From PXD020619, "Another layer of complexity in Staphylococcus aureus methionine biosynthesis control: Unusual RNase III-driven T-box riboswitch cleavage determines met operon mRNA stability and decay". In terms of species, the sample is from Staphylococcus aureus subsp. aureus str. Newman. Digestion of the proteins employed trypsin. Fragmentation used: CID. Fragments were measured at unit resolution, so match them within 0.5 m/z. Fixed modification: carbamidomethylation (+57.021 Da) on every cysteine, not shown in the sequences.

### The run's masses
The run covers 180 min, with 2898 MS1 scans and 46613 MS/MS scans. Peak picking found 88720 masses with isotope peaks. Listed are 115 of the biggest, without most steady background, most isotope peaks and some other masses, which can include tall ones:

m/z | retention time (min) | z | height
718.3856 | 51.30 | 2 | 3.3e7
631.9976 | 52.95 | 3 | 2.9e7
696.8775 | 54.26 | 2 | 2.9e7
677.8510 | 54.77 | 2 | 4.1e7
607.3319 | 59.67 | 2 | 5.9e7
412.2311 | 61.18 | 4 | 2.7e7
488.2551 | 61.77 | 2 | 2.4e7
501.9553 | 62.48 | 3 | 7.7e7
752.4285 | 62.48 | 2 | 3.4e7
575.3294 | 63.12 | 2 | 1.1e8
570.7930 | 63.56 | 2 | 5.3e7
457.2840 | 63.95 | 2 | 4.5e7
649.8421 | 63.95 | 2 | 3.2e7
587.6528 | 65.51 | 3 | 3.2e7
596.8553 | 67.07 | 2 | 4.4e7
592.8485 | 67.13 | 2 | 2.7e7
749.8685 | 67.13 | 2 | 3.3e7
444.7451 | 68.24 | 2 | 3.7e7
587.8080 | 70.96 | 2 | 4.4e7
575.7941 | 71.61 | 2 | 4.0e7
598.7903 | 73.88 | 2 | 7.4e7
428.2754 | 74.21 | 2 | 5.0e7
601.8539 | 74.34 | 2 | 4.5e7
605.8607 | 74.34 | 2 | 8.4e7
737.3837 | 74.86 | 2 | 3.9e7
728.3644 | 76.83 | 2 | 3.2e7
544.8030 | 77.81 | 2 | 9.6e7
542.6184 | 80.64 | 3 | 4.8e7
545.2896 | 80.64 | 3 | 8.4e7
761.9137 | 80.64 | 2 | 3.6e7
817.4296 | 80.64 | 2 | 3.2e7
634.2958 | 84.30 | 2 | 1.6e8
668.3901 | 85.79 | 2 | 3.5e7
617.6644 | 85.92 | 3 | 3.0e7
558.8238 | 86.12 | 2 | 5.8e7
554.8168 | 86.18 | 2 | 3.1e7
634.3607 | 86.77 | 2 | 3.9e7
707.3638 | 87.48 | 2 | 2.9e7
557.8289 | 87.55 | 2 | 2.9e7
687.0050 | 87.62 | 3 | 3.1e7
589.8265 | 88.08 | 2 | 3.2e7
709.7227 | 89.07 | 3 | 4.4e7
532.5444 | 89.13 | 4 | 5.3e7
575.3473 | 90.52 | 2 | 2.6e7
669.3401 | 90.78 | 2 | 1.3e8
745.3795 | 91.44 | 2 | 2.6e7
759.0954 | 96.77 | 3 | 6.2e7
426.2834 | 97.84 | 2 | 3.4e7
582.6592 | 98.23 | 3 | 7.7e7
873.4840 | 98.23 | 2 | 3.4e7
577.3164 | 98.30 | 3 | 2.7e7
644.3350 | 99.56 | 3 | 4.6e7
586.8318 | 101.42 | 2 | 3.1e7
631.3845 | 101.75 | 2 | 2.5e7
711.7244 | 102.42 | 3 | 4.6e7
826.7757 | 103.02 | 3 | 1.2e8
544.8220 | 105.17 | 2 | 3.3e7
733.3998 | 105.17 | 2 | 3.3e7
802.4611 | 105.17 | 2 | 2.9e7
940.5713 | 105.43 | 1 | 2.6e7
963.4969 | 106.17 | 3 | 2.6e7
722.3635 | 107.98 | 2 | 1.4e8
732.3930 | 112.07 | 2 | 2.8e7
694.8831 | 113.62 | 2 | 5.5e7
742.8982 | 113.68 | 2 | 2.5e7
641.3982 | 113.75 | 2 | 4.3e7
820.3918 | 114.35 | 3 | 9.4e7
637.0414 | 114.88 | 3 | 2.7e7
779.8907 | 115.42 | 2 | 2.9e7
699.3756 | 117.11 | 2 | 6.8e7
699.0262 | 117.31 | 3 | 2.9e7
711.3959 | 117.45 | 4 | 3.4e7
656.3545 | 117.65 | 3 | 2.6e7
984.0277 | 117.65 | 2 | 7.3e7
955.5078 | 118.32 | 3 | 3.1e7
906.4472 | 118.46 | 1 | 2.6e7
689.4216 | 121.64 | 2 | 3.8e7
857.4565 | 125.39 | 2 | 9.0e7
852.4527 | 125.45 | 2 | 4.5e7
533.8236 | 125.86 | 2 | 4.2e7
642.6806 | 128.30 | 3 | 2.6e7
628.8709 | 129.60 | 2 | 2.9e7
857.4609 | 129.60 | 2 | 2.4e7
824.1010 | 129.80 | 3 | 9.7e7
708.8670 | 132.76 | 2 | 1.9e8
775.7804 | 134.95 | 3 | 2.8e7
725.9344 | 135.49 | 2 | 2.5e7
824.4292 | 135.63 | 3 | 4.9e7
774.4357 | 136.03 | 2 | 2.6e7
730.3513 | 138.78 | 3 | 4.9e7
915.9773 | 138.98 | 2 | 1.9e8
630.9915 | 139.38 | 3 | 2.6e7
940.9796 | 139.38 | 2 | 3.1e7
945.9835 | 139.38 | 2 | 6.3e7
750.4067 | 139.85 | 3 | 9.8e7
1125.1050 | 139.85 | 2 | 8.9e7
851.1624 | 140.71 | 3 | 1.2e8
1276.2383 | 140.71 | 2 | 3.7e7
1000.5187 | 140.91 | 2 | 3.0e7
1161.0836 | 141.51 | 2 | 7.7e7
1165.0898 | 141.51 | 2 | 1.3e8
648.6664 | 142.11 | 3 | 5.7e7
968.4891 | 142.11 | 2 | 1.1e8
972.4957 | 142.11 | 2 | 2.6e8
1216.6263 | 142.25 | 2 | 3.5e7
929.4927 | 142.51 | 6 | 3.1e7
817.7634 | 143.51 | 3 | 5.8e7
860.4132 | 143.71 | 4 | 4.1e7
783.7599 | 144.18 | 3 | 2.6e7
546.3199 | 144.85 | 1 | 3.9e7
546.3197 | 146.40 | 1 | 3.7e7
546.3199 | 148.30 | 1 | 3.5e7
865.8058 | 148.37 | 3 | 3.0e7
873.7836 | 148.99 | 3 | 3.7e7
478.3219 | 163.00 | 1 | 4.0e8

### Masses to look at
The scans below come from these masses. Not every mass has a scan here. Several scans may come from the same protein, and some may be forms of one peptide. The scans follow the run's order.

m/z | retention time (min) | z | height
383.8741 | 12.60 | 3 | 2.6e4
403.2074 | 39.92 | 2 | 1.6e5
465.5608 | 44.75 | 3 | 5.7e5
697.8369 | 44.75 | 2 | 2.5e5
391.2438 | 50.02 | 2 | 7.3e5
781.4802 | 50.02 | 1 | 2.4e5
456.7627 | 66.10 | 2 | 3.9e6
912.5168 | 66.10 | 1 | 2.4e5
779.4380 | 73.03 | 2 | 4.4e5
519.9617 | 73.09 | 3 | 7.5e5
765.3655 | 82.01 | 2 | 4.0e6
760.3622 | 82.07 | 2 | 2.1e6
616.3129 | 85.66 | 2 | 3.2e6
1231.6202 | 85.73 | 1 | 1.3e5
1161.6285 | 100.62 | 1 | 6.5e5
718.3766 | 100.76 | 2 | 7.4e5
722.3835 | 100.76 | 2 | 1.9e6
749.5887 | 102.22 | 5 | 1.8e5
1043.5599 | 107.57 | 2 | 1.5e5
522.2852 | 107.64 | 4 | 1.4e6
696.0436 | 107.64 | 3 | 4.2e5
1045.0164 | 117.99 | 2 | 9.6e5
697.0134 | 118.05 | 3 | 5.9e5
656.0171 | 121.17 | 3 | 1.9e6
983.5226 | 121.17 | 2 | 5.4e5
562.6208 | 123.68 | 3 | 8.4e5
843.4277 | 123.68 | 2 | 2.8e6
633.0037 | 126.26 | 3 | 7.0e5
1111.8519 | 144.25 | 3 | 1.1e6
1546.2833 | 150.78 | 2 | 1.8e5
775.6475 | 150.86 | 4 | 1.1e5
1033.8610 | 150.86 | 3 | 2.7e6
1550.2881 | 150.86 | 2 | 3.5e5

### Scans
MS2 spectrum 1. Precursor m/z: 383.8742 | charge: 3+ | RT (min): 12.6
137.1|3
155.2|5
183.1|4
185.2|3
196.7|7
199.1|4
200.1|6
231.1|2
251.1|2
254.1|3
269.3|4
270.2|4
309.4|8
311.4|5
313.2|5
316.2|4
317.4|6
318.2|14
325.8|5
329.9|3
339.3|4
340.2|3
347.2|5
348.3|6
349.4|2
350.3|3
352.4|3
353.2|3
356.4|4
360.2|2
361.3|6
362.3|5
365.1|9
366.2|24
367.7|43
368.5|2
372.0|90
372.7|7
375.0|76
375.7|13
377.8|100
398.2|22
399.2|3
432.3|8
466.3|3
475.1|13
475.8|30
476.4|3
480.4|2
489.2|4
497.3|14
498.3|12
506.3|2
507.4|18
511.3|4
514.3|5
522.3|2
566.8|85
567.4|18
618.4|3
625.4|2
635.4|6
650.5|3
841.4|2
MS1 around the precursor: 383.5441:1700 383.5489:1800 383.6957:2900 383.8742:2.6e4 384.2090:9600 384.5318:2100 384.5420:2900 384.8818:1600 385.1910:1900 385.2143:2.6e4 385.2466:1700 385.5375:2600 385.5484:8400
Marked peaks:
  155.2 y1+
  507.4 y4+
  635.4 y5+
  318.2 y5++
  367.7 y6++
  432.3 y7++
  475.8 y8++
  511.3 y9++
  200.1 b2+
  309.4 y5-H2O++
  398.2 b4-H2O+
  497.3 b5-H2O+
  377.8 prec-H2O+++
Peptide call: QASEVQDTK[Label:13C(6)15N(2)]K[Label:13C(6)15N(2)]
Probability: 99%

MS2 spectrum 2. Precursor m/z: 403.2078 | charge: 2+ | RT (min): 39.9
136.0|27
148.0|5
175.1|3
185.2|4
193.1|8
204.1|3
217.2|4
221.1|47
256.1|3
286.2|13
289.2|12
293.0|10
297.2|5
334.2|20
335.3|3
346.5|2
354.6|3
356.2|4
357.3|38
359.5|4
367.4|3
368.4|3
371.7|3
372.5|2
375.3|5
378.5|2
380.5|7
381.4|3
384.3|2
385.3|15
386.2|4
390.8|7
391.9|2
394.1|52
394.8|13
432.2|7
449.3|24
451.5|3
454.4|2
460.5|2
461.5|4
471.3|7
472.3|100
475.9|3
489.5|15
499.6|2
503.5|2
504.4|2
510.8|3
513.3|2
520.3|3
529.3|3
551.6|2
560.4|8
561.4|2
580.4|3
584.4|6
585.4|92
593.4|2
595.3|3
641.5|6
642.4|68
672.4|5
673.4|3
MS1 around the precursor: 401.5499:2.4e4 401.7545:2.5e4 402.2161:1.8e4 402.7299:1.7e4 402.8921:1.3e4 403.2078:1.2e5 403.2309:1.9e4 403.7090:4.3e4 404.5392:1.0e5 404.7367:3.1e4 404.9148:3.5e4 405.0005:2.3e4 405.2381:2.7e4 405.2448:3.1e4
Marked peaks:
  185.2 y1+
  286.2 y2+
  357.3 y3+
  472.3 y4+
  585.4 y5+
  642.4 y6+
  221.1 b2+
  334.2 b3+
  449.3 b4+
  520.3 b5+
  454.4 y4-H2O+
  193.1 a2+
  394.1 prec-H2O++
Peptide call: YGLDATR[Label:13C(6)15N(4)]
Probability: 99%

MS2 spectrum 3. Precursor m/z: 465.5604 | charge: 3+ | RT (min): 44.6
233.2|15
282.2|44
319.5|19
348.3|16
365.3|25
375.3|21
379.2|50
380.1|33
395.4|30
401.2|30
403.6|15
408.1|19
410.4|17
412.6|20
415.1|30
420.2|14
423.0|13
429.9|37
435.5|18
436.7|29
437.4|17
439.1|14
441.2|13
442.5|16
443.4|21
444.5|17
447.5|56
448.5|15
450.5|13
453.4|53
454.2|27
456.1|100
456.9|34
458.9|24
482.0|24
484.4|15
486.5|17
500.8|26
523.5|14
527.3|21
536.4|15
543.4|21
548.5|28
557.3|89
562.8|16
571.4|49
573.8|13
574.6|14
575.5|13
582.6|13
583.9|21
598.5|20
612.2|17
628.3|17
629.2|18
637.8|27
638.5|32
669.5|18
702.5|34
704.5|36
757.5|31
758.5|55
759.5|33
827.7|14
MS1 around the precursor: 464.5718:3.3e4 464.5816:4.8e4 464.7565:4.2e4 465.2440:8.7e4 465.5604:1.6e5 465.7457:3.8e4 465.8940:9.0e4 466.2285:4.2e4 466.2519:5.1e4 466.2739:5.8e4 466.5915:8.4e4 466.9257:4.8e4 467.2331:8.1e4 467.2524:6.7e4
Marked peaks:
  282.2 y2+
  395.4 y3+
  523.5 y4+
  638.5 y5+
  669.5 y12++
  571.4 b6+
  628.3 b7+
  757.5 b8+
  379.2 b8++
  500.8 b10++
  557.3 b11++
Peptide call: GHGGYVGEDQIPR[Label:13C(6)15N(4)]
Probability: 99%

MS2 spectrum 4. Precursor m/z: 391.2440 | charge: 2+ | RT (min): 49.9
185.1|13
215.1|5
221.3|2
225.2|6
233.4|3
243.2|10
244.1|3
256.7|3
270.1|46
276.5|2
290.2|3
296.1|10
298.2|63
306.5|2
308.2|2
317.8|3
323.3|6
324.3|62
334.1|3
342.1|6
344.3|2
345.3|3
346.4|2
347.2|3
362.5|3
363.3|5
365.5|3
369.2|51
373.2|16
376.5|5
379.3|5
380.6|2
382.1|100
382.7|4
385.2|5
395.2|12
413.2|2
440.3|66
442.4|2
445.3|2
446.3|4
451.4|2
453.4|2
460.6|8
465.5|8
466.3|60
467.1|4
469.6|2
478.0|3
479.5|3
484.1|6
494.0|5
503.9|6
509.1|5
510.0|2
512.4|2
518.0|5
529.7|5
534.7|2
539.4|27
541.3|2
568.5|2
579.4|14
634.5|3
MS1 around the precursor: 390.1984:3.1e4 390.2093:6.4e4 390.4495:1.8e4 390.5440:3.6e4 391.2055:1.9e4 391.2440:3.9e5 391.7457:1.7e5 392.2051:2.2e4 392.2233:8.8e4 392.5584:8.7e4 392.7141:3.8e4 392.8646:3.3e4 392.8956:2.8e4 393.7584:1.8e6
Marked peaks:
  185.1 y1+
  298.2 y2+
  369.2 y3+
  440.3 y4+
  539.4 y5+
  270.1 y5++
  243.2 b2+
  413.2 b4+
  225.2 b2-H2O+
  324.3 b3-H2O+
  395.2 b4-H2O+
  466.3 b5-H2O+
  579.4 b6-H2O+
  215.1 a2+
  382.1 prec-H2O++
  467.1 b5-H2O+ isotope
Peptide call: EIVAALR[Label:13C(6)15N(4)]
Probability: 99%

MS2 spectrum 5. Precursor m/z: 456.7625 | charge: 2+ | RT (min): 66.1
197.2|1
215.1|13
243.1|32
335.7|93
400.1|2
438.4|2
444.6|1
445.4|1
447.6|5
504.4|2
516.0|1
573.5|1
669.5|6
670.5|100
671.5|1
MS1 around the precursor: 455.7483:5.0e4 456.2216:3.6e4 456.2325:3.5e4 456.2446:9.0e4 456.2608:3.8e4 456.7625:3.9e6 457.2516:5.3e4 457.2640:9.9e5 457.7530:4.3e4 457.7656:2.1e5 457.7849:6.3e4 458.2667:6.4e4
Marked peaks:
  670.5 y6+
  335.7 y6++
  243.1 b2+
  215.1 a2+
  447.6 prec-H2O++
  671.5 y6+ isotope
Peptide call: IEPGAFIR[Label:13C(6)15N(4)]
Probability: 99%

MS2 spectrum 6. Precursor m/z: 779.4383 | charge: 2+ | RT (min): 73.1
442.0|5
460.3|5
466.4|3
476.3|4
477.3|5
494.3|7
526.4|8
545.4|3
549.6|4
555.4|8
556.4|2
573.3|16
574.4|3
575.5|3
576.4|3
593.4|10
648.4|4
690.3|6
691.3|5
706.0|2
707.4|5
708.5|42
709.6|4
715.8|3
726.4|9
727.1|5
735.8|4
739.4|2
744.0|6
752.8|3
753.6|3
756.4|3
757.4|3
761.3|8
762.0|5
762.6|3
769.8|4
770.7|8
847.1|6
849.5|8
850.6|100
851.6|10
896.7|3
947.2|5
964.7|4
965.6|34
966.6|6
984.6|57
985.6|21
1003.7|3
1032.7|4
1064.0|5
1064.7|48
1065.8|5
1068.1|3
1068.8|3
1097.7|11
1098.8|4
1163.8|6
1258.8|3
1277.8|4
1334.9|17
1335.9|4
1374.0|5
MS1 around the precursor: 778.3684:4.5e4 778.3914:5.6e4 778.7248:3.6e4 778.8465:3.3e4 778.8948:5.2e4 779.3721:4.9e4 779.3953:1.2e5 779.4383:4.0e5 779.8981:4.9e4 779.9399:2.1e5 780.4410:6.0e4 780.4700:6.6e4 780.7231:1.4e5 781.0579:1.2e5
Marked peaks:
  526.4 y4+
  753.6 y6+
  850.6 y7+
  965.6 y8+
  1064.7 y9+
  1163.8 y10+
  1277.8 y11+
  1334.9 y12+
  494.3 b5+
  593.4 b6+
  708.5 b7+
  1032.7 b10+
  1258.8 b12+
  1374.0 b13+
  476.3 b5-H2O+
  477.3 b5-NH3+
  576.4 b6-NH3+
  466.4 a5+
  573.3 b11++ or y10-H2O++
  770.7 prec-H2O++
  709.6 b7+ isotope
  851.6 y7+ isotope
  966.6 y8+ isotope
  1065.8 y9+ isotope
  1335.9 y12+ isotope
Peptide call: SK[Label:13C(6)15N(2)]GNVVDPNILIDR[Label:13C(6)15N(4)]
Probability: 99%

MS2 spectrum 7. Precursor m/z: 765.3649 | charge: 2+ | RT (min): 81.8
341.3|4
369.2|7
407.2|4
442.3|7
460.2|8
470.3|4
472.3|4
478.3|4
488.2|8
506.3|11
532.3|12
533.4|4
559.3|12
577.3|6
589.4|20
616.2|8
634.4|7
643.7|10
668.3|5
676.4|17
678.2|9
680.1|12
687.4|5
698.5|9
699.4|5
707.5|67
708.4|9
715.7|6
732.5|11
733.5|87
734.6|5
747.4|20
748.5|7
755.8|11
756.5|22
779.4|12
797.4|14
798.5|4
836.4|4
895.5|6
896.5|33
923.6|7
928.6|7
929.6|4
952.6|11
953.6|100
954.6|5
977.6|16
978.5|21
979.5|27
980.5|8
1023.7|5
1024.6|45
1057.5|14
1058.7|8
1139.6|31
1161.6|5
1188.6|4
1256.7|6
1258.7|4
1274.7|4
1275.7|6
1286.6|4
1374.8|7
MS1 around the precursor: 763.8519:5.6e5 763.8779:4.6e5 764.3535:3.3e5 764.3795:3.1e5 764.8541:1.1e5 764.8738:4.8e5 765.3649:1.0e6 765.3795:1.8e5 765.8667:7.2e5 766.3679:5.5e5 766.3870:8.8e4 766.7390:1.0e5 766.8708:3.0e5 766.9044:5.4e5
Marked peaks:
  369.2 y3+
  532.3 y4+
  589.4 y5+
  676.4 y6+
  733.5 y7+
  896.5 y8+
  953.6 y9+
  1024.6 y10+
  1139.6 y11+
  1286.6 y12+
  643.7 y12++
  687.4 y13++
  506.3 b5+
  577.3 b6+
  634.4 b7+
  797.4 b8+
  1161.6 b12+
  1274.7 b13+
  488.2 b5-H2O+
  559.3 b6-H2O+
  779.4 b8-H2O+
  836.4 b9-H2O+
  923.6 b10-H2O+
  1256.7 b13-H2O+
  478.3 a5+
  756.5 prec-H2O++
  533.4 y4+ isotope
  734.6 y7+ isotope
  798.5 b8+ isotope
  954.6 y9+ isotope
Peptide call: VGSFDAGYGSGYLAR[Label:13C(6)15N(4)]
Probability: 99%

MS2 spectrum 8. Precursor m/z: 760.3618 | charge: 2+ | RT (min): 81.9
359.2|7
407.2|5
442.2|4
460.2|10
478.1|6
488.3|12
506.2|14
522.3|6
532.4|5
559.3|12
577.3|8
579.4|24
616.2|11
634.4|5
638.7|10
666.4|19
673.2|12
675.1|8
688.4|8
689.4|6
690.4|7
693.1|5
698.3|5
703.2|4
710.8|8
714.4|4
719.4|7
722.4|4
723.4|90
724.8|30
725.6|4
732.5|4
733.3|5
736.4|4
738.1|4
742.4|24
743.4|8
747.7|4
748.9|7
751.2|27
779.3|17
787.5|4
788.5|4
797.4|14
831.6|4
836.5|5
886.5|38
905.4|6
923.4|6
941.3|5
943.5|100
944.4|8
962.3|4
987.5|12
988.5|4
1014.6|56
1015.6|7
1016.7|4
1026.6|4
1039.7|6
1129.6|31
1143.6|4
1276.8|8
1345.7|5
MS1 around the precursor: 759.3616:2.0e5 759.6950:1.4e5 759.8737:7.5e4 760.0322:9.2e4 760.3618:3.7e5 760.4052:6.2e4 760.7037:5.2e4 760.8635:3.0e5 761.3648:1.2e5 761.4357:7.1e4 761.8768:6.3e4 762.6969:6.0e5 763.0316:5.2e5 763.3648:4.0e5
Relative to scan 7, the neutral mass is about 10.01 Da lighter. Recurring here: that scan's b5+, b6+, b7+ and b8+. Moved by the same mass: scan 7's y3+ to 359.2, y4+ to 522.3, y5+ to 579.4, y6+ to 666.4, y7+ to 723.4.
Marked peaks:
  359.2 y3+
  522.3 y4+
  579.4 y5+
  666.4 y6+
  723.4 y7+
  886.5 y8+
  943.5 y9+
  1014.6 y10+
  1129.6 y11+
  1276.8 y12+
  710.8 y14++
  506.2 b5+
  577.3 b6+
  634.4 b7+
  797.4 b8+
  941.3 b10+
  488.3 b5-H2O+
  559.3 b6-H2O+
  616.2 b7-H2O+
  779.3 b8-H2O+
  836.5 b9-H2O+
  923.4 b10-H2O+
  1143.6 b12-H2O+
  751.2 prec-H2O++
  944.4 y9+ isotope
  1015.6 y10+ isotope
Peptide call: VGSFDAGYGSGYLAR
Probability: 99%

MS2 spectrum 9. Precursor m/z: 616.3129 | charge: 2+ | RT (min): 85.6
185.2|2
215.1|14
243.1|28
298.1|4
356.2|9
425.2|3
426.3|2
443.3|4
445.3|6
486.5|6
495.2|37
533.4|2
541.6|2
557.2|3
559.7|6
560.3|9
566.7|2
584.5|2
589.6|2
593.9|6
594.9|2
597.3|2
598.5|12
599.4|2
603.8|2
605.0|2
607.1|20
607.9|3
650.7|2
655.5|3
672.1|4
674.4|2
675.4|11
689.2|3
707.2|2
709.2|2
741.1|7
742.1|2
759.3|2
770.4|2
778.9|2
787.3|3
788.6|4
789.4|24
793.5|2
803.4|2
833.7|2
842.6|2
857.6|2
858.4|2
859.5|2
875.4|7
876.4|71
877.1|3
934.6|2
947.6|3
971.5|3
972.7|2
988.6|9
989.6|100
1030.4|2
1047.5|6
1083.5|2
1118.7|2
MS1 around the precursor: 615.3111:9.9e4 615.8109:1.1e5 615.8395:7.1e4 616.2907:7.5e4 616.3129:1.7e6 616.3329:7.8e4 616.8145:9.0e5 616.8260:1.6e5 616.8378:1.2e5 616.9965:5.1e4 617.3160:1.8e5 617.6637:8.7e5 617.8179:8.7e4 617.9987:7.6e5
Marked peaks:
  185.2 y1+
  298.1 y2+
  445.3 y3+
  560.3 y4+
  675.4 y5+
  789.4 y6+
  876.4 y7+
  989.6 y8+
  495.2 y8++
  559.7 y9++
  243.1 b2+
  356.2 b3+
  443.3 b4+
  557.2 b5+
  787.3 b7+
  934.6 b8+
  1047.5 b9+
  971.5 y8-H2O+
  425.2 b4-H2O+
  655.5 b6-NH3+
  215.1 a2+
  607.1 prec-H2O++
  972.7 y8-H2O+ isotope
Peptide call: LEISNDDFIR[Label:13C(6)15N(4)]
Probability: 99%

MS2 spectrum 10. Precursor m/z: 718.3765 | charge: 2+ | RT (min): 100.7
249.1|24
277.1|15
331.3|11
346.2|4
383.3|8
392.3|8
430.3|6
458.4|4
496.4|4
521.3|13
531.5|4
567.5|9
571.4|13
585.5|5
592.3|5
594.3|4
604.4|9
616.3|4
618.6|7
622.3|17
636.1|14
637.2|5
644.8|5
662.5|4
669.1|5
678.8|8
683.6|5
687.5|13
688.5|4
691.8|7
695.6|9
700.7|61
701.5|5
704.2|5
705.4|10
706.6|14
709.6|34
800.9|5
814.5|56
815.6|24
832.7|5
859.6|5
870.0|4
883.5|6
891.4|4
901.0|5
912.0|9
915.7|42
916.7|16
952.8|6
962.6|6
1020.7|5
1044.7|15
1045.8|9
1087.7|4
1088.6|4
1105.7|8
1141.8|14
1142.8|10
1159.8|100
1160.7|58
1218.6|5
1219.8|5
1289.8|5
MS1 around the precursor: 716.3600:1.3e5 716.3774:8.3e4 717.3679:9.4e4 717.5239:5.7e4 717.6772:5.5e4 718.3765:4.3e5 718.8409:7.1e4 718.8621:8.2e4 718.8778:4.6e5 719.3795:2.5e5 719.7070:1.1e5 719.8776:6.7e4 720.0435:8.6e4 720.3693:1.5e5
Marked peaks:
  331.3 y3+
  430.3 y4+
  814.5 y7+
  915.7 y8+
  458.4 y8++
  1044.7 y9+
  1159.8 y10+
  277.1 b2+
  392.3 b3+
  521.3 b4+
  622.3 b5+
  1105.7 b9+
  1218.6 b10+
  1289.8 b11+
  571.4 y10-H2O++
  604.4 b5-H2O+
  705.4 b6-H2O+
  249.1 a2+
  594.3 a5+
  709.6 prec-H2O++
  815.6 y7+ isotope
  916.7 y8+ isotope
  1045.8 y9+ isotope
  1160.7 y10+ isotope
Peptide call: YIDETTPWVLAK
Probability: 99%

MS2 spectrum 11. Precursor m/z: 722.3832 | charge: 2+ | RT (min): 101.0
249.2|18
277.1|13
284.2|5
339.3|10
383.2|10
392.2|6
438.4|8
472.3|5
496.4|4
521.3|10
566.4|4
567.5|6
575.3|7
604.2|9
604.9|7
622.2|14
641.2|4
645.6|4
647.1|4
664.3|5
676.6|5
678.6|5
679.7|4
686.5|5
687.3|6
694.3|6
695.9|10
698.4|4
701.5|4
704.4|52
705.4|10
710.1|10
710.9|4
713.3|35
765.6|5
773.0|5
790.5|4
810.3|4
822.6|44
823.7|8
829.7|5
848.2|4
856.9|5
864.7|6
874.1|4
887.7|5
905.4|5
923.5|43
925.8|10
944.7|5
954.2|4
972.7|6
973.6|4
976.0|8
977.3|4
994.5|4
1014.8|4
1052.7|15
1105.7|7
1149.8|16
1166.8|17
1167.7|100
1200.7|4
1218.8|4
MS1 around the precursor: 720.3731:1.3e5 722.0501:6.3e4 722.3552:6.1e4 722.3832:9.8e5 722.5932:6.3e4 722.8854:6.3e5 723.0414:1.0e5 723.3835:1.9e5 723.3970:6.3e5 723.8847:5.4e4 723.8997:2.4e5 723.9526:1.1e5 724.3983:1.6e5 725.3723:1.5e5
Relative to scan 10, the neutral mass is about 8.01 Da heavier. Shared peaks include scan 10's b2+, b3+, b4+, b5+, b9+ and b10+. Shifted by that mass: that scan's y3+ to 339.3, y4+ to 438.4, y7+ to 822.6, y8+ to 923.5, y9+ to 1052.7.
Marked peaks:
  339.3 y3+
  438.4 y4+
  822.6 y7+
  923.5 y8+
  1052.7 y9+
  1167.7 y10+
  277.1 b2+
  392.2 b3+
  521.3 b4+
  622.2 b5+
  1105.7 b9+
  1218.8 b10+
  1149.8 y10-H2O+
  1200.7 b10-H2O+
  249.2 a2+
  713.3 prec-H2O++
  823.7 y7+ isotope
Peptide call: YIDETTPWVLAK[Label:13C(6)15N(2)]
Probability: 99%

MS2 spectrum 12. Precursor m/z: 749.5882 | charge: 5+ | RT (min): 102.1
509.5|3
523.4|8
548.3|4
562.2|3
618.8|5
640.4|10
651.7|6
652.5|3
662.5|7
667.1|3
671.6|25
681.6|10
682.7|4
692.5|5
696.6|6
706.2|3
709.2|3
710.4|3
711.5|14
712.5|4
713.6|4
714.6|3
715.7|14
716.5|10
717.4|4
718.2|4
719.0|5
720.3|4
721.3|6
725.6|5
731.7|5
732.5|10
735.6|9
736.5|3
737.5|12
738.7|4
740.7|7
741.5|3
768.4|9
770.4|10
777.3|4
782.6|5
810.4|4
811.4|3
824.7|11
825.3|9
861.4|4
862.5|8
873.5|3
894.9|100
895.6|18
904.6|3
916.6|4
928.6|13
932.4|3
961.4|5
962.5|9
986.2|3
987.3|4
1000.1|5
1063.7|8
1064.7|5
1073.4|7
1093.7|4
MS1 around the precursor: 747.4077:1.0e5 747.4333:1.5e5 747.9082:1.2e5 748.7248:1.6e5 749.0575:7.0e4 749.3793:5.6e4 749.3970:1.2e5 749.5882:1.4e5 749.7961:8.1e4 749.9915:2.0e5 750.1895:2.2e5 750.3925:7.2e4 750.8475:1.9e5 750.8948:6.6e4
Marked peaks:
  640.4 y6+
  711.5 y7+
  895.6 y17++
  824.7 y23+++
  894.9 y25+++
  928.6 y26+++
  861.4 b7+
  962.5 b8+
  1063.7 b9+
  770.4 y22+++ or y15++
  712.5 y7+ isotope
  1064.7 b9+ isotope
Peptide call: AK[Label:13C(6)15N(2)]ETFYITTPIYYPSGNLHIGHAYSTVAGDVIAR[Label:13C(6)15N(4)]
Probability: 90%

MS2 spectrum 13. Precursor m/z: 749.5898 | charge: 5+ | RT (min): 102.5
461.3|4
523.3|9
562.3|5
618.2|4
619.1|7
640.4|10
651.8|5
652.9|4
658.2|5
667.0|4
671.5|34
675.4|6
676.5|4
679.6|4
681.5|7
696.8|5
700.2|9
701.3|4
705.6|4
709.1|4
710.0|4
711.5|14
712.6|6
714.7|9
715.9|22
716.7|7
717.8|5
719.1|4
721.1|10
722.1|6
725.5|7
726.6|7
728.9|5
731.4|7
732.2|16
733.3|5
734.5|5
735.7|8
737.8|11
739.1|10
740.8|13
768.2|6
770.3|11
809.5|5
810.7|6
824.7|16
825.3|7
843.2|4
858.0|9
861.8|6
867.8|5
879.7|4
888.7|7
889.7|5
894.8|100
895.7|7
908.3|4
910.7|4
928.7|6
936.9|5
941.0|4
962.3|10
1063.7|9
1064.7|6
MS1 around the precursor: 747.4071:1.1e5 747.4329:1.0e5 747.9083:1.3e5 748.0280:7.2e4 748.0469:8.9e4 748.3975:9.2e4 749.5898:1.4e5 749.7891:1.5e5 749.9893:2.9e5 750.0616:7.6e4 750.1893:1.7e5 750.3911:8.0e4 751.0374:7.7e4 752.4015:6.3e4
Same precursor as scan 12 and at about the same time. Shared peaks include scan 12's b9+, y6+, y7+, y23+++ and y25+++.
Marked peaks:
  640.4 y6+
  711.5 y7+
  715.9 y21+++
  824.7 y23+++
  894.8 y25+++
  1063.7 b9+
  712.6 y7+ isotope
  1064.7 b9+ isotope
Peptide call: AK[Label:13C(6)15N(2)]ETFYITTPIYYPSGNLHIGHAYSTVAGDVIAR[Label:13C(6)15N(4)]
Probability: 65%

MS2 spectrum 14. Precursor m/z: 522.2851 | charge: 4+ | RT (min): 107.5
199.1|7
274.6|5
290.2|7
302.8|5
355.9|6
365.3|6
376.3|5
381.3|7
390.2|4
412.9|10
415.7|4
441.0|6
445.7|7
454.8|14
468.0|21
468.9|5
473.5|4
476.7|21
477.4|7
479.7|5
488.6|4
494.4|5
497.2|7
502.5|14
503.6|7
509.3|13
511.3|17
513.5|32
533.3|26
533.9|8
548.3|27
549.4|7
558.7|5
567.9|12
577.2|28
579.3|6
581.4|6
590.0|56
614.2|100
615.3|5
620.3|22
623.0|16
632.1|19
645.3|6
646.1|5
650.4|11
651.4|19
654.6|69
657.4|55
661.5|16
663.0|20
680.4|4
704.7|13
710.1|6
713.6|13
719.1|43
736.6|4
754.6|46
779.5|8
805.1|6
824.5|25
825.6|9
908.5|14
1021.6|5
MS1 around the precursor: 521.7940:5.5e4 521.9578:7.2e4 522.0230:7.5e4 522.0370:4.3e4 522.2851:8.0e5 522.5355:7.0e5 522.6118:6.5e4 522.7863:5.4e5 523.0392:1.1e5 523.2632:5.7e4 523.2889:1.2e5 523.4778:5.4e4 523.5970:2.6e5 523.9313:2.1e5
Marked peaks:
  548.3 y5+
  661.5 y6+
  824.5 y7+
  412.9 y7++
  476.7 y8++
  533.3 y9++
  590.0 y10++
  654.6 y11++
  719.1 y12++
  754.6 y13++
  365.3 b3+
  579.3 b5+
  290.2 b5++
  650.4 b6+
  779.5 b7+
  908.5 b8+
  454.8 b8++
  1021.6 b9+
  511.3 b9++
  567.9 b10++
  632.1 b11++
  713.6 b12++
  502.5 b9-H2O++
  623.0 b11-H2O++
  704.7 b12-H2O++
  549.4 y5+ isotope
  825.6 y7+ isotope
Peptide call: VQHLTAEEIIQYISDAKK
Probability: 99%

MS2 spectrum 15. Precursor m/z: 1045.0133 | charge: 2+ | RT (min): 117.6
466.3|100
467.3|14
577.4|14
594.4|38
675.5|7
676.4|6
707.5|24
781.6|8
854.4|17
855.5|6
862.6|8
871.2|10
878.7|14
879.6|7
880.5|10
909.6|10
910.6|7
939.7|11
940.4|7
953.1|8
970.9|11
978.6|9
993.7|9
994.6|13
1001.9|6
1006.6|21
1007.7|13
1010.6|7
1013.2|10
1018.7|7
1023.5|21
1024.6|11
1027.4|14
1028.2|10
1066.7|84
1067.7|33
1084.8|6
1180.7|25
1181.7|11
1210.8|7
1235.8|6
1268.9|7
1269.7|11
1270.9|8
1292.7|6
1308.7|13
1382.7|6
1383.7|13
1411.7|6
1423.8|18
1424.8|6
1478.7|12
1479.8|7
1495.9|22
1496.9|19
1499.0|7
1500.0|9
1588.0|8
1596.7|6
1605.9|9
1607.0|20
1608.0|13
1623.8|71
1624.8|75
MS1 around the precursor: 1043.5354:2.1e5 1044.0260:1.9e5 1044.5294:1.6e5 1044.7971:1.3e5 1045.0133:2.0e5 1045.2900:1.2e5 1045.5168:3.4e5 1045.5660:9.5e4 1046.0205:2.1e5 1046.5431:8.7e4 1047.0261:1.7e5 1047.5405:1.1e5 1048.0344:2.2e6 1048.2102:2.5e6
Marked peaks:
  466.3 y4+
  594.4 y5+
  707.5 y6+
  854.4 y7+
  1066.7 y9+
  1180.7 y10+
  1308.7 y11+
  1423.8 y12+
  781.6 b6+
  909.6 b7+
  1023.5 b8+
  1235.8 b10+
  1382.7 b11+
  1495.9 b12+
  1623.8 b13+
  577.4 y5-NH3+
  1006.6 b8-NH3+
  1478.7 b12-NH3+
  1605.9 b13-H2O+
  467.3 y4+ isotope
  855.5 y7+ isotope
  910.6 b7+ isotope
  1007.7 b8-NH3+ isotope
  1024.6 b8+ isotope
  1067.7 y9+ isotope
  1181.7 y10+ isotope
  1424.8 y12+ isotope
  1479.8 b12-NH3+ isotope
  1496.9 b12+ isotope
  1624.8 b13+ isotope
Peptide call: LLEFYDQNPDFIQPPSR[Label:13C(6)15N(4)]
Probability: 99%

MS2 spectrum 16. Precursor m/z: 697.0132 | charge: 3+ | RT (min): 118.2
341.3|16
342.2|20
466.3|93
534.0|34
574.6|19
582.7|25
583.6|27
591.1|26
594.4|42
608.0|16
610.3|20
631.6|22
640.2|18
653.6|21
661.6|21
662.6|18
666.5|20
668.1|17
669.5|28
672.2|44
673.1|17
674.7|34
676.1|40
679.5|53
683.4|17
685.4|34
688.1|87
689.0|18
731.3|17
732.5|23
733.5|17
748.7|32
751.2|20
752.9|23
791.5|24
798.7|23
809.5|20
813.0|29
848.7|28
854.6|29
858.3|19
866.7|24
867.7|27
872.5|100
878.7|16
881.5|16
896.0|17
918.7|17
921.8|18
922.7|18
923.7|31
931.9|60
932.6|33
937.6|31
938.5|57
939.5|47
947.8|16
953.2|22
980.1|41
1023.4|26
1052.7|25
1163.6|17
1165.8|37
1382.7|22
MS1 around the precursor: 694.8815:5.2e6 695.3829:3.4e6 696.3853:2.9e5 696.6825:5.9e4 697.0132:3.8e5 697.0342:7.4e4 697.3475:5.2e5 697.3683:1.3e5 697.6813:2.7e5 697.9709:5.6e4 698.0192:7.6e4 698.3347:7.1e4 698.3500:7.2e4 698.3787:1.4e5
The same neutral mass as scan 15, in a different charge state. Recurring here: that scan's b8+, b11+, y4+, y5+ and y7+.
Marked peaks:
  466.3 y4+
  594.4 y5+
  854.6 y7+
  534.0 y9++
  591.1 y10++
  867.7 y14++
  931.9 y15++
  666.5 b5+
  1023.4 b8+
  1382.7 b11+
  748.7 b12++
  953.2 b16++
  881.5 a7+
Peptide call: LLEFYDQNPDFIQPPSR[Label:13C(6)15N(4)]
Probability: 99%

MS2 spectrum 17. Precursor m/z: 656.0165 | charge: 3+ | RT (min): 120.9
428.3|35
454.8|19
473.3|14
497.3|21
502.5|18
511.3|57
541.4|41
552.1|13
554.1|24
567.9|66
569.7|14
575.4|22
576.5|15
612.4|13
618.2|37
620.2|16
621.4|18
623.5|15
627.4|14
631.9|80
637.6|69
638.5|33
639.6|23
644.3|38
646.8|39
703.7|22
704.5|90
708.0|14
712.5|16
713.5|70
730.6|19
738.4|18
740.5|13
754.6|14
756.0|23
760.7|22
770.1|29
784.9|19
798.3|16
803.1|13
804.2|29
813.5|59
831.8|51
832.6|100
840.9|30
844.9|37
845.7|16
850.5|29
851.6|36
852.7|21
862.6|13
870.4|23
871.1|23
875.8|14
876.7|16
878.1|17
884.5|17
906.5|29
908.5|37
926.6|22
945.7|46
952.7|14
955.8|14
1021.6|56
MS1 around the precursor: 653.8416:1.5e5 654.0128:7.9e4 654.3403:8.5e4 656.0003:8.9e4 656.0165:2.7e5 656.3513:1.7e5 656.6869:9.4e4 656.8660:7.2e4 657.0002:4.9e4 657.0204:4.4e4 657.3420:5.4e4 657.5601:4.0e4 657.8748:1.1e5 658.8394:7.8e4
Relative to scan 14, the neutral mass is about 120.08 Da lighter. Shared peaks include that scan's b8+, b8++, b9+, b9++, b10++, b11++ and b12++. Moved by the same mass, divided by the ion's charge: scan 14's y5+ to 428.3 (y4+ here), y6+ to 541.4 (y5+ here), y7+ to 704.5 (y6+ here), y9++ to 473.3 (y8++ here).
Marked peaks:
  428.3 y4+
  541.4 y5+
  704.5 y6+
  832.6 y7+
  945.7 y8+
  473.3 y8++
  908.5 b8+
  454.8 b8++
  1021.6 b9+
  511.3 b9++
  567.9 b10++
  631.9 b11++
  713.5 b12++
  770.1 b13++
  813.5 b14++
  871.1 b15++
  906.5 b16++
  502.5 b9-H2O++
Peptide call: VQHLTAEEIIQYISDAK[Label:13C(6)15N(2)]
Probability: 99%

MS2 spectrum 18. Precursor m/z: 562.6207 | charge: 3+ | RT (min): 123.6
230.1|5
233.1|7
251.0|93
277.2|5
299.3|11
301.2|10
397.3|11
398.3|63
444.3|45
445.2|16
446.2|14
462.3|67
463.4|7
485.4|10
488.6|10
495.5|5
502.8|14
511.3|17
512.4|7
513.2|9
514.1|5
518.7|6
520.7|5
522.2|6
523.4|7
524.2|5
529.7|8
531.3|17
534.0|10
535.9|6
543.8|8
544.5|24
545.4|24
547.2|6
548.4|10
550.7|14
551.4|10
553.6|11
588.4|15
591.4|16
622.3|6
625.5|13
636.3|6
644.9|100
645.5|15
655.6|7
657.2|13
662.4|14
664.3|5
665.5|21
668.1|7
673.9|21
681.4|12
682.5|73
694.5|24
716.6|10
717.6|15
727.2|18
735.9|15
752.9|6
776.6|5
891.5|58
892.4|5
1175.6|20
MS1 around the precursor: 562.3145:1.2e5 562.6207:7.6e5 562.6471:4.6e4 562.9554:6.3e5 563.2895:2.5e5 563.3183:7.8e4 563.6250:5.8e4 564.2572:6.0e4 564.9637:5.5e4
Marked peaks:
  299.3 y2+
  398.3 y3+
  511.3 y4+
  625.5 y5+
  682.5 y6+
  513.2 y9++
  548.4 y10++
  735.9 y13++
  591.4 b5+
  891.5 b8+
  502.8 b9++
  531.3 b10++
  1175.6 b11+
  588.4 b11++
  644.9 b12++
  694.5 b13++
  665.5 y6-NH3+
  662.4 b6+ or y12++
  512.4 y4+ isotope
  892.4 b8+ isotope
Peptide call: TNFDLANDLGNLVNR[Label:13C(6)15N(4)]
Probability: 99%

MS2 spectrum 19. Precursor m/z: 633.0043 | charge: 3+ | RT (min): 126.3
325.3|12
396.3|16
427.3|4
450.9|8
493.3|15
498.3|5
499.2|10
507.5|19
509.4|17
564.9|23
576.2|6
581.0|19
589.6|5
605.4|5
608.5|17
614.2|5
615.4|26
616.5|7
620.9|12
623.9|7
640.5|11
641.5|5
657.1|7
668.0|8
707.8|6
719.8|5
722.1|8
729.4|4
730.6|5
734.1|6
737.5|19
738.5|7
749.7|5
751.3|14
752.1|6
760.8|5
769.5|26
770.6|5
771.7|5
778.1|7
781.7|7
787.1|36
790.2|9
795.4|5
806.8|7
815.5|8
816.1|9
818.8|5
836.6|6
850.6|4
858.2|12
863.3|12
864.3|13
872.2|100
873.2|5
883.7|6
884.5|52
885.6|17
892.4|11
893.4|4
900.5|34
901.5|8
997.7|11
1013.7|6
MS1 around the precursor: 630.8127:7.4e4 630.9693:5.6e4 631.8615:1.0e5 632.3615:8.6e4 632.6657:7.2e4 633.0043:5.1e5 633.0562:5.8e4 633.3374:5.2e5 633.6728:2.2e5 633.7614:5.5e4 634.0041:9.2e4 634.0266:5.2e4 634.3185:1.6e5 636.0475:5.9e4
Marked peaks:
  325.3 y3+
  396.3 y4+
  509.4 y5+
  640.5 y6+
  769.5 y7+
  884.5 y8+
  997.7 y9+
  581.0 y10++
  608.5 b6+
  737.5 b7+
  900.5 b8+
  450.9 b8++
  1013.7 b9+
  507.5 b9++
  564.9 b10++
  787.1 b14++
  815.5 b15++
  872.2 b16++
  641.5 y6+ isotope
  738.5 b7+ isotope
  770.6 y7+ isotope
  885.6 y8+ isotope
  901.5 b8+ isotope
Peptide call: AGK[Label:13C(6)15N(2)]TEIEYLDEMIAGIK[Label:13C(6)15N(2)]
Probability: 99%

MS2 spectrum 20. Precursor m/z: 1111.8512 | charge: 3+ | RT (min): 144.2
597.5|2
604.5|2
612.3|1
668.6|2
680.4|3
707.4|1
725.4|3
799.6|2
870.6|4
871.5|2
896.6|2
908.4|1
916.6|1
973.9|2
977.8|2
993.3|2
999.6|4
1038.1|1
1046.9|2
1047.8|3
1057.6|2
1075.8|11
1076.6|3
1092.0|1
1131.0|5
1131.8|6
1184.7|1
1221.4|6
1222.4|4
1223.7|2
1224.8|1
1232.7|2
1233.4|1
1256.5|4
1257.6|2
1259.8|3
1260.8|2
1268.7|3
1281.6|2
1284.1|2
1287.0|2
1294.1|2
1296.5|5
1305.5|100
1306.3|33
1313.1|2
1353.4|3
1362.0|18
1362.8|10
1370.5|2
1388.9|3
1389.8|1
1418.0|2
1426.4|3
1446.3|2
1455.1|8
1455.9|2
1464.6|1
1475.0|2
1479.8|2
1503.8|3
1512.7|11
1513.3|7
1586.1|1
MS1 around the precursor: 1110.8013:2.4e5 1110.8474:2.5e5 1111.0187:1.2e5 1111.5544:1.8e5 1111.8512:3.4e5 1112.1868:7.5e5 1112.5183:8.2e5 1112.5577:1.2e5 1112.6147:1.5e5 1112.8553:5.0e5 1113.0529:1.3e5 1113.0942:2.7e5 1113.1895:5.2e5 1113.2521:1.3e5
Marked peaks:
  799.6 y7+
  870.6 y8+
  999.6 y9+
  1259.8 y11+
  1388.9 y12+
  1503.8 y13+
  1075.8 y19++
  1221.4 y21++
  1305.5 y23++
  1362.0 y24++
  1455.1 y26++
  1512.7 y27++
  725.4 b6+
  871.5 y8+ isotope
  1260.8 y11+ isotope
  1389.8 y12+ isotope
Peptide call: YFDGELPAYQGPLHELDEEMEAMALETVK[Label:13C(6)15N(2)]
Probability: 99%

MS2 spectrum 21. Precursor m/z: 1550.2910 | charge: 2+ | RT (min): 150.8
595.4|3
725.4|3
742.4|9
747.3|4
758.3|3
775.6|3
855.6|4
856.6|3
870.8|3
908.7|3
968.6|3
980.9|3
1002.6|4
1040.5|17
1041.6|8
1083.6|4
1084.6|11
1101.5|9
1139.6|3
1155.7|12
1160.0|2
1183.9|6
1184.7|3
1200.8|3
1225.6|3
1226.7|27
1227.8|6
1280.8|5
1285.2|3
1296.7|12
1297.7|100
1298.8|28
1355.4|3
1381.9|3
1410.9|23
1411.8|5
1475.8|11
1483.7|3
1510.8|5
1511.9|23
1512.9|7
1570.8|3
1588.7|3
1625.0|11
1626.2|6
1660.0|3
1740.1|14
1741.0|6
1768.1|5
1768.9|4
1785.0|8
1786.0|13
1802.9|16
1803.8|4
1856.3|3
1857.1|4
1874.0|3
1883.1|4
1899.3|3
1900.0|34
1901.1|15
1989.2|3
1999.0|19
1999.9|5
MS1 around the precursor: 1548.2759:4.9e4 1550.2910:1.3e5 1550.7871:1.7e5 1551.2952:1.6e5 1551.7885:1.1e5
Marked peaks:
  595.4 y6+
  742.4 y7+
  855.6 y8+
  1040.5 y10+
  1155.7 y11+
  1226.7 y12+
  1297.7 y13+
  1410.9 y14+
  1511.9 y15+
  1625.0 y16+
  1740.1 y17+
  1900.0 y18+
  1999.0 y19+
  1355.4 y27++
  1002.6 b11+
  1101.5 b12+
  1200.8 b13+
  1475.8 b15+
  1802.9 b18+
  1874.0 b19+
  725.4 y7-NH3+
  758.3 b9-NH3+
  1083.6 b12-H2O+
  1084.6 b12-NH3+
  1570.8 b16-H2O+
  1785.0 b18-H2O+
  1786.0 b18-NH3+
  856.6 y8+ isotope
  1041.6 y10+ isotope
  1227.8 y12+ isotope
  1298.8 y13+ isotope
  1411.8 y14+ isotope
  1512.9 y15+ isotope
  1741.0 y17+ isotope
  1803.8 b18+ isotope
  1901.1 y18+ isotope
  1999.9 y19+ isotope
Peptide call: GYAVGGGNVLNVVCDLTIAADNAIFGQTGPK[Label:13C(6)15N(2)]
Probability: 99%

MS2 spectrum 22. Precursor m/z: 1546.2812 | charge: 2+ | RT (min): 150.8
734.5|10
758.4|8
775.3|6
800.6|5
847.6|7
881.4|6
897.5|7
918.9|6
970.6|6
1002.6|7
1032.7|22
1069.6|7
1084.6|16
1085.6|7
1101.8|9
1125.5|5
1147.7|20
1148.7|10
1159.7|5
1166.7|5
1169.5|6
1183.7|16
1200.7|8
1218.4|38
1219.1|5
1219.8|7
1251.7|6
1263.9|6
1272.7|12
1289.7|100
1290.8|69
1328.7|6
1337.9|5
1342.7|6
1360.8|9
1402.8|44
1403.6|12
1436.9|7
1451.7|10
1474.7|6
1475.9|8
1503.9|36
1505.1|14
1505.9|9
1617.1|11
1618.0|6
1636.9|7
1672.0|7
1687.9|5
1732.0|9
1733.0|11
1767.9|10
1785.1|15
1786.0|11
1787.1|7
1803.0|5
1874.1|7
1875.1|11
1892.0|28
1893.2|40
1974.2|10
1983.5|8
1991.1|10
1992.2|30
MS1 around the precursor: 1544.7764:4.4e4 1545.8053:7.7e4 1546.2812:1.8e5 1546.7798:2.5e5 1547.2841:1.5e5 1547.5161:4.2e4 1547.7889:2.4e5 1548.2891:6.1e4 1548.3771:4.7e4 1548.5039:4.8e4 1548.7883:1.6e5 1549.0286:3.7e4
Against scan 21, the neutral mass is about 8.02 Da lighter. Shared peaks include that scan's b11+, b12+, b13+, b18+ and b19+. Moved by the same mass: scan 21's y7+ to 734.5, y8+ to 847.6, y10+ to 1032.7, y11+ to 1147.7, y13+ to 1289.7.
Marked peaks:
  734.5 y7+
  847.6 y8+
  1032.7 y10+
  1147.7 y11+
  1289.7 y13+
  1402.8 y14+
  1503.9 y15+
  1617.1 y16+
  1732.0 y17+
  1892.0 y18+
  1991.1 y19+
  1002.6 b11+
  1101.8 b12+
  1200.7 b13+
  1360.8 b14+
  1803.0 b18+
  1874.1 b19+
  1272.7 y13-NH3+
  758.4 b9-NH3+
  1084.6 b12-NH3+
  1183.7 b13-NH3+
  1342.7 b14-H2O+
  1672.0 b17-H2O+
  1785.1 b18-H2O+
  1085.6 b12-NH3+ isotope
  1148.7 y11+ isotope
  1290.8 y13+ isotope
  1403.6 y14+ isotope
  1618.0 y16+ isotope
  1733.0 y17+ isotope
  1786.0 b18-H2O+ isotope
  1893.2 y18+ isotope
Peptide call: GYAVGGGNVLNVVCDLTIAADNAIFGQTGPK
Probability: 99%

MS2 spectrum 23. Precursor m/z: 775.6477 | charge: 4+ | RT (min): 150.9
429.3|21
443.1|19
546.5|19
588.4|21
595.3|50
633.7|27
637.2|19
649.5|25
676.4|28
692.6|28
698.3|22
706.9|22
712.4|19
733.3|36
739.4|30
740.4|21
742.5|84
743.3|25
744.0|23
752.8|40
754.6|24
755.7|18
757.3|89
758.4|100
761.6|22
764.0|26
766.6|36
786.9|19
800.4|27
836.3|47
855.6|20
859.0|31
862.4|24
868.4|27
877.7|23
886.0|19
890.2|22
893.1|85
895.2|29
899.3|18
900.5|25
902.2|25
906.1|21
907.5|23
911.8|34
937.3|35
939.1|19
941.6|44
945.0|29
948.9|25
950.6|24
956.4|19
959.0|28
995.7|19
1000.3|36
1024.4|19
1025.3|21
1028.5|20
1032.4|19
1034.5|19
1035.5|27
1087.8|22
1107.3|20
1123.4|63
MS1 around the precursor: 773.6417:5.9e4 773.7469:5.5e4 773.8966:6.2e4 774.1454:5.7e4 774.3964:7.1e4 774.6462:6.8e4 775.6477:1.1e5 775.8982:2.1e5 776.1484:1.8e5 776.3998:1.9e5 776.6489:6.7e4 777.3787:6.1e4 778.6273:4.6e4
Same neutral mass as scan 21, at another charge and at about the same time. Shared peaks include that scan's y6+, y7+ and y8+.
Marked peaks:
  595.3 y6+
  742.5 y7+
  855.6 y8+
  950.6 y18++
  1000.3 y19++
  676.4 b8+
  902.2 b18++
  937.3 b19++
  1087.8 b22++
  1123.4 b23++
  758.4 b9-NH3+
  893.1 b18-H2O++
Peptide call: GYAVGGGNVLNVVCDLTIAADNAIFGQTGPK[Label:13C(6)15N(2)]
Probability: 60%

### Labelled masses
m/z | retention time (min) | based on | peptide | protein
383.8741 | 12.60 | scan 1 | QASEVQDTK[Label:13C(6)15N(2)]K[Label:13C(6)15N(2)] | dapH
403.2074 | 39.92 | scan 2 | YGLDATR[Label:13C(6)15N(4)] | metG
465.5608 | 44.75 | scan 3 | GHGGYVGEDQIPR[Label:13C(6)15N(4)] | menB
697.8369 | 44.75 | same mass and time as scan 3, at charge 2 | GHGGYVGEDQIPR[Label:13C(6)15N(4)] | menB
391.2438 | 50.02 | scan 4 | EIVAALR[Label:13C(6)15N(4)] | dapH
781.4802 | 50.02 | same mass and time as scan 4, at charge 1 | EIVAALR[Label:13C(6)15N(4)] | dapH
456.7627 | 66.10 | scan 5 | IEPGAFIR[Label:13C(6)15N(4)] | dapH
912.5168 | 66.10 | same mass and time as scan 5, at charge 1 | IEPGAFIR[Label:13C(6)15N(4)] | dapH
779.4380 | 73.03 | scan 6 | SK[Label:13C(6)15N(2)]GNVVDPNILIDR[Label:13C(6)15N(4)] | metG
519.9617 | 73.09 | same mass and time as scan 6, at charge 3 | SK[Label:13C(6)15N(2)]GNVVDPNILIDR[Label:13C(6)15N(4)] | metG
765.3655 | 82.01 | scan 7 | VGSFDAGYGSGYLAR[Label:13C(6)15N(4)] | menB
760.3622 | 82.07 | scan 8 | VGSFDAGYGSGYLAR | menB
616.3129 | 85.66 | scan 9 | LEISNDDFIR[Label:13C(6)15N(4)] | metG
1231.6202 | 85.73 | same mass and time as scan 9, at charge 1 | LEISNDDFIR[Label:13C(6)15N(4)] | metG
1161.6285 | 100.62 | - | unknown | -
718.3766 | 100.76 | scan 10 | YIDETTPWVLAK | metG
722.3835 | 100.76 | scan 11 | YIDETTPWVLAK[Label:13C(6)15N(2)] | metG
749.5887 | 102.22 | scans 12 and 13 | AK[Label:13C(6)15N(2)]ETFYITTPIYYPSGNLHIGHAYSTVAGDVIAR[Label:13C(6)15N(4)] | metG
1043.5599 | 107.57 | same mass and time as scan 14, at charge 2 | VQHLTAEEIIQYISDAKK | dapH
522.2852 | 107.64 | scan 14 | VQHLTAEEIIQYISDAKK | dapH
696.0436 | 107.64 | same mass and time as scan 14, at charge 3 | VQHLTAEEIIQYISDAKK | dapH
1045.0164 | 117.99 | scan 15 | LLEFYDQNPDFIQPPSR[Label:13C(6)15N(4)] | metG
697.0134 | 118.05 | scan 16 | LLEFYDQNPDFIQPPSR[Label:13C(6)15N(4)] | metG
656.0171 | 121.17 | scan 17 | VQHLTAEEIIQYISDAK[Label:13C(6)15N(2)] | dapH
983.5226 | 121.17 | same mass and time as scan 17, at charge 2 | VQHLTAEEIIQYISDAK[Label:13C(6)15N(2)] | dapH
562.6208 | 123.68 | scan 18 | TNFDLANDLGNLVNR[Label:13C(6)15N(4)] | metG
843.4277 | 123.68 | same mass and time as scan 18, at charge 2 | TNFDLANDLGNLVNR[Label:13C(6)15N(4)] | metG
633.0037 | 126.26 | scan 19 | AGK[Label:13C(6)15N(2)]TEIEYLDEMIAGIK[Label:13C(6)15N(2)] | metG
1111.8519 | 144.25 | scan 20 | YFDGELPAYQGPLHELDEEMEAMALETVK[Label:13C(6)15N(2)] | metG
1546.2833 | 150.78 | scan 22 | GYAVGGGNVLNVVCDLTIAADNAIFGQTGPK | menB
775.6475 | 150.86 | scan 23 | GYAVGGGNVLNVVCDLTIAADNAIFGQTGPK[Label:13C(6)15N(2)] (uncertain) | menB, if the peptide is right
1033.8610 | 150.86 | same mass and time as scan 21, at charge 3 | GYAVGGGNVLNVVCDLTIAADNAIFGQTGPK[Label:13C(6)15N(2)] | menB
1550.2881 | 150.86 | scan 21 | GYAVGGGNVLNVVCDLTIAADNAIFGQTGPK[Label:13C(6)15N(2)] | menB

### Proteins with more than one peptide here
- Scans 1, 4, 5, 14 and 17: 5 peptides of 2,3,4,5-tetrahydropyridine-2,6-dicarboxylate N-acetyltransferase (dapH, Q9EZ10). These scans cover residues 2-19, 95-102 and 219-235 of its 239 residues.
- Scans 2, 6, 9, 10, 11, 12, 15, 16, 18, 19 and 20: 9 peptides of Methionine--tRNA ligase (metG, P67578). These scans cover residues 2-35, 64-80, 86-95, 181-197, 312-332, 356-370, 378-406 and 434-445 of its 657 residues. Scan 13 may belong here too.
- Scans 3, 7, 8, 21 and 22: 3 peptides of 1,4-dihydroxy-2-naphthoyl-CoA synthase (menB, Q99V48). These scans cover residues 81-93 and 116-161 of its 273 residues. Scan 23 may belong here too.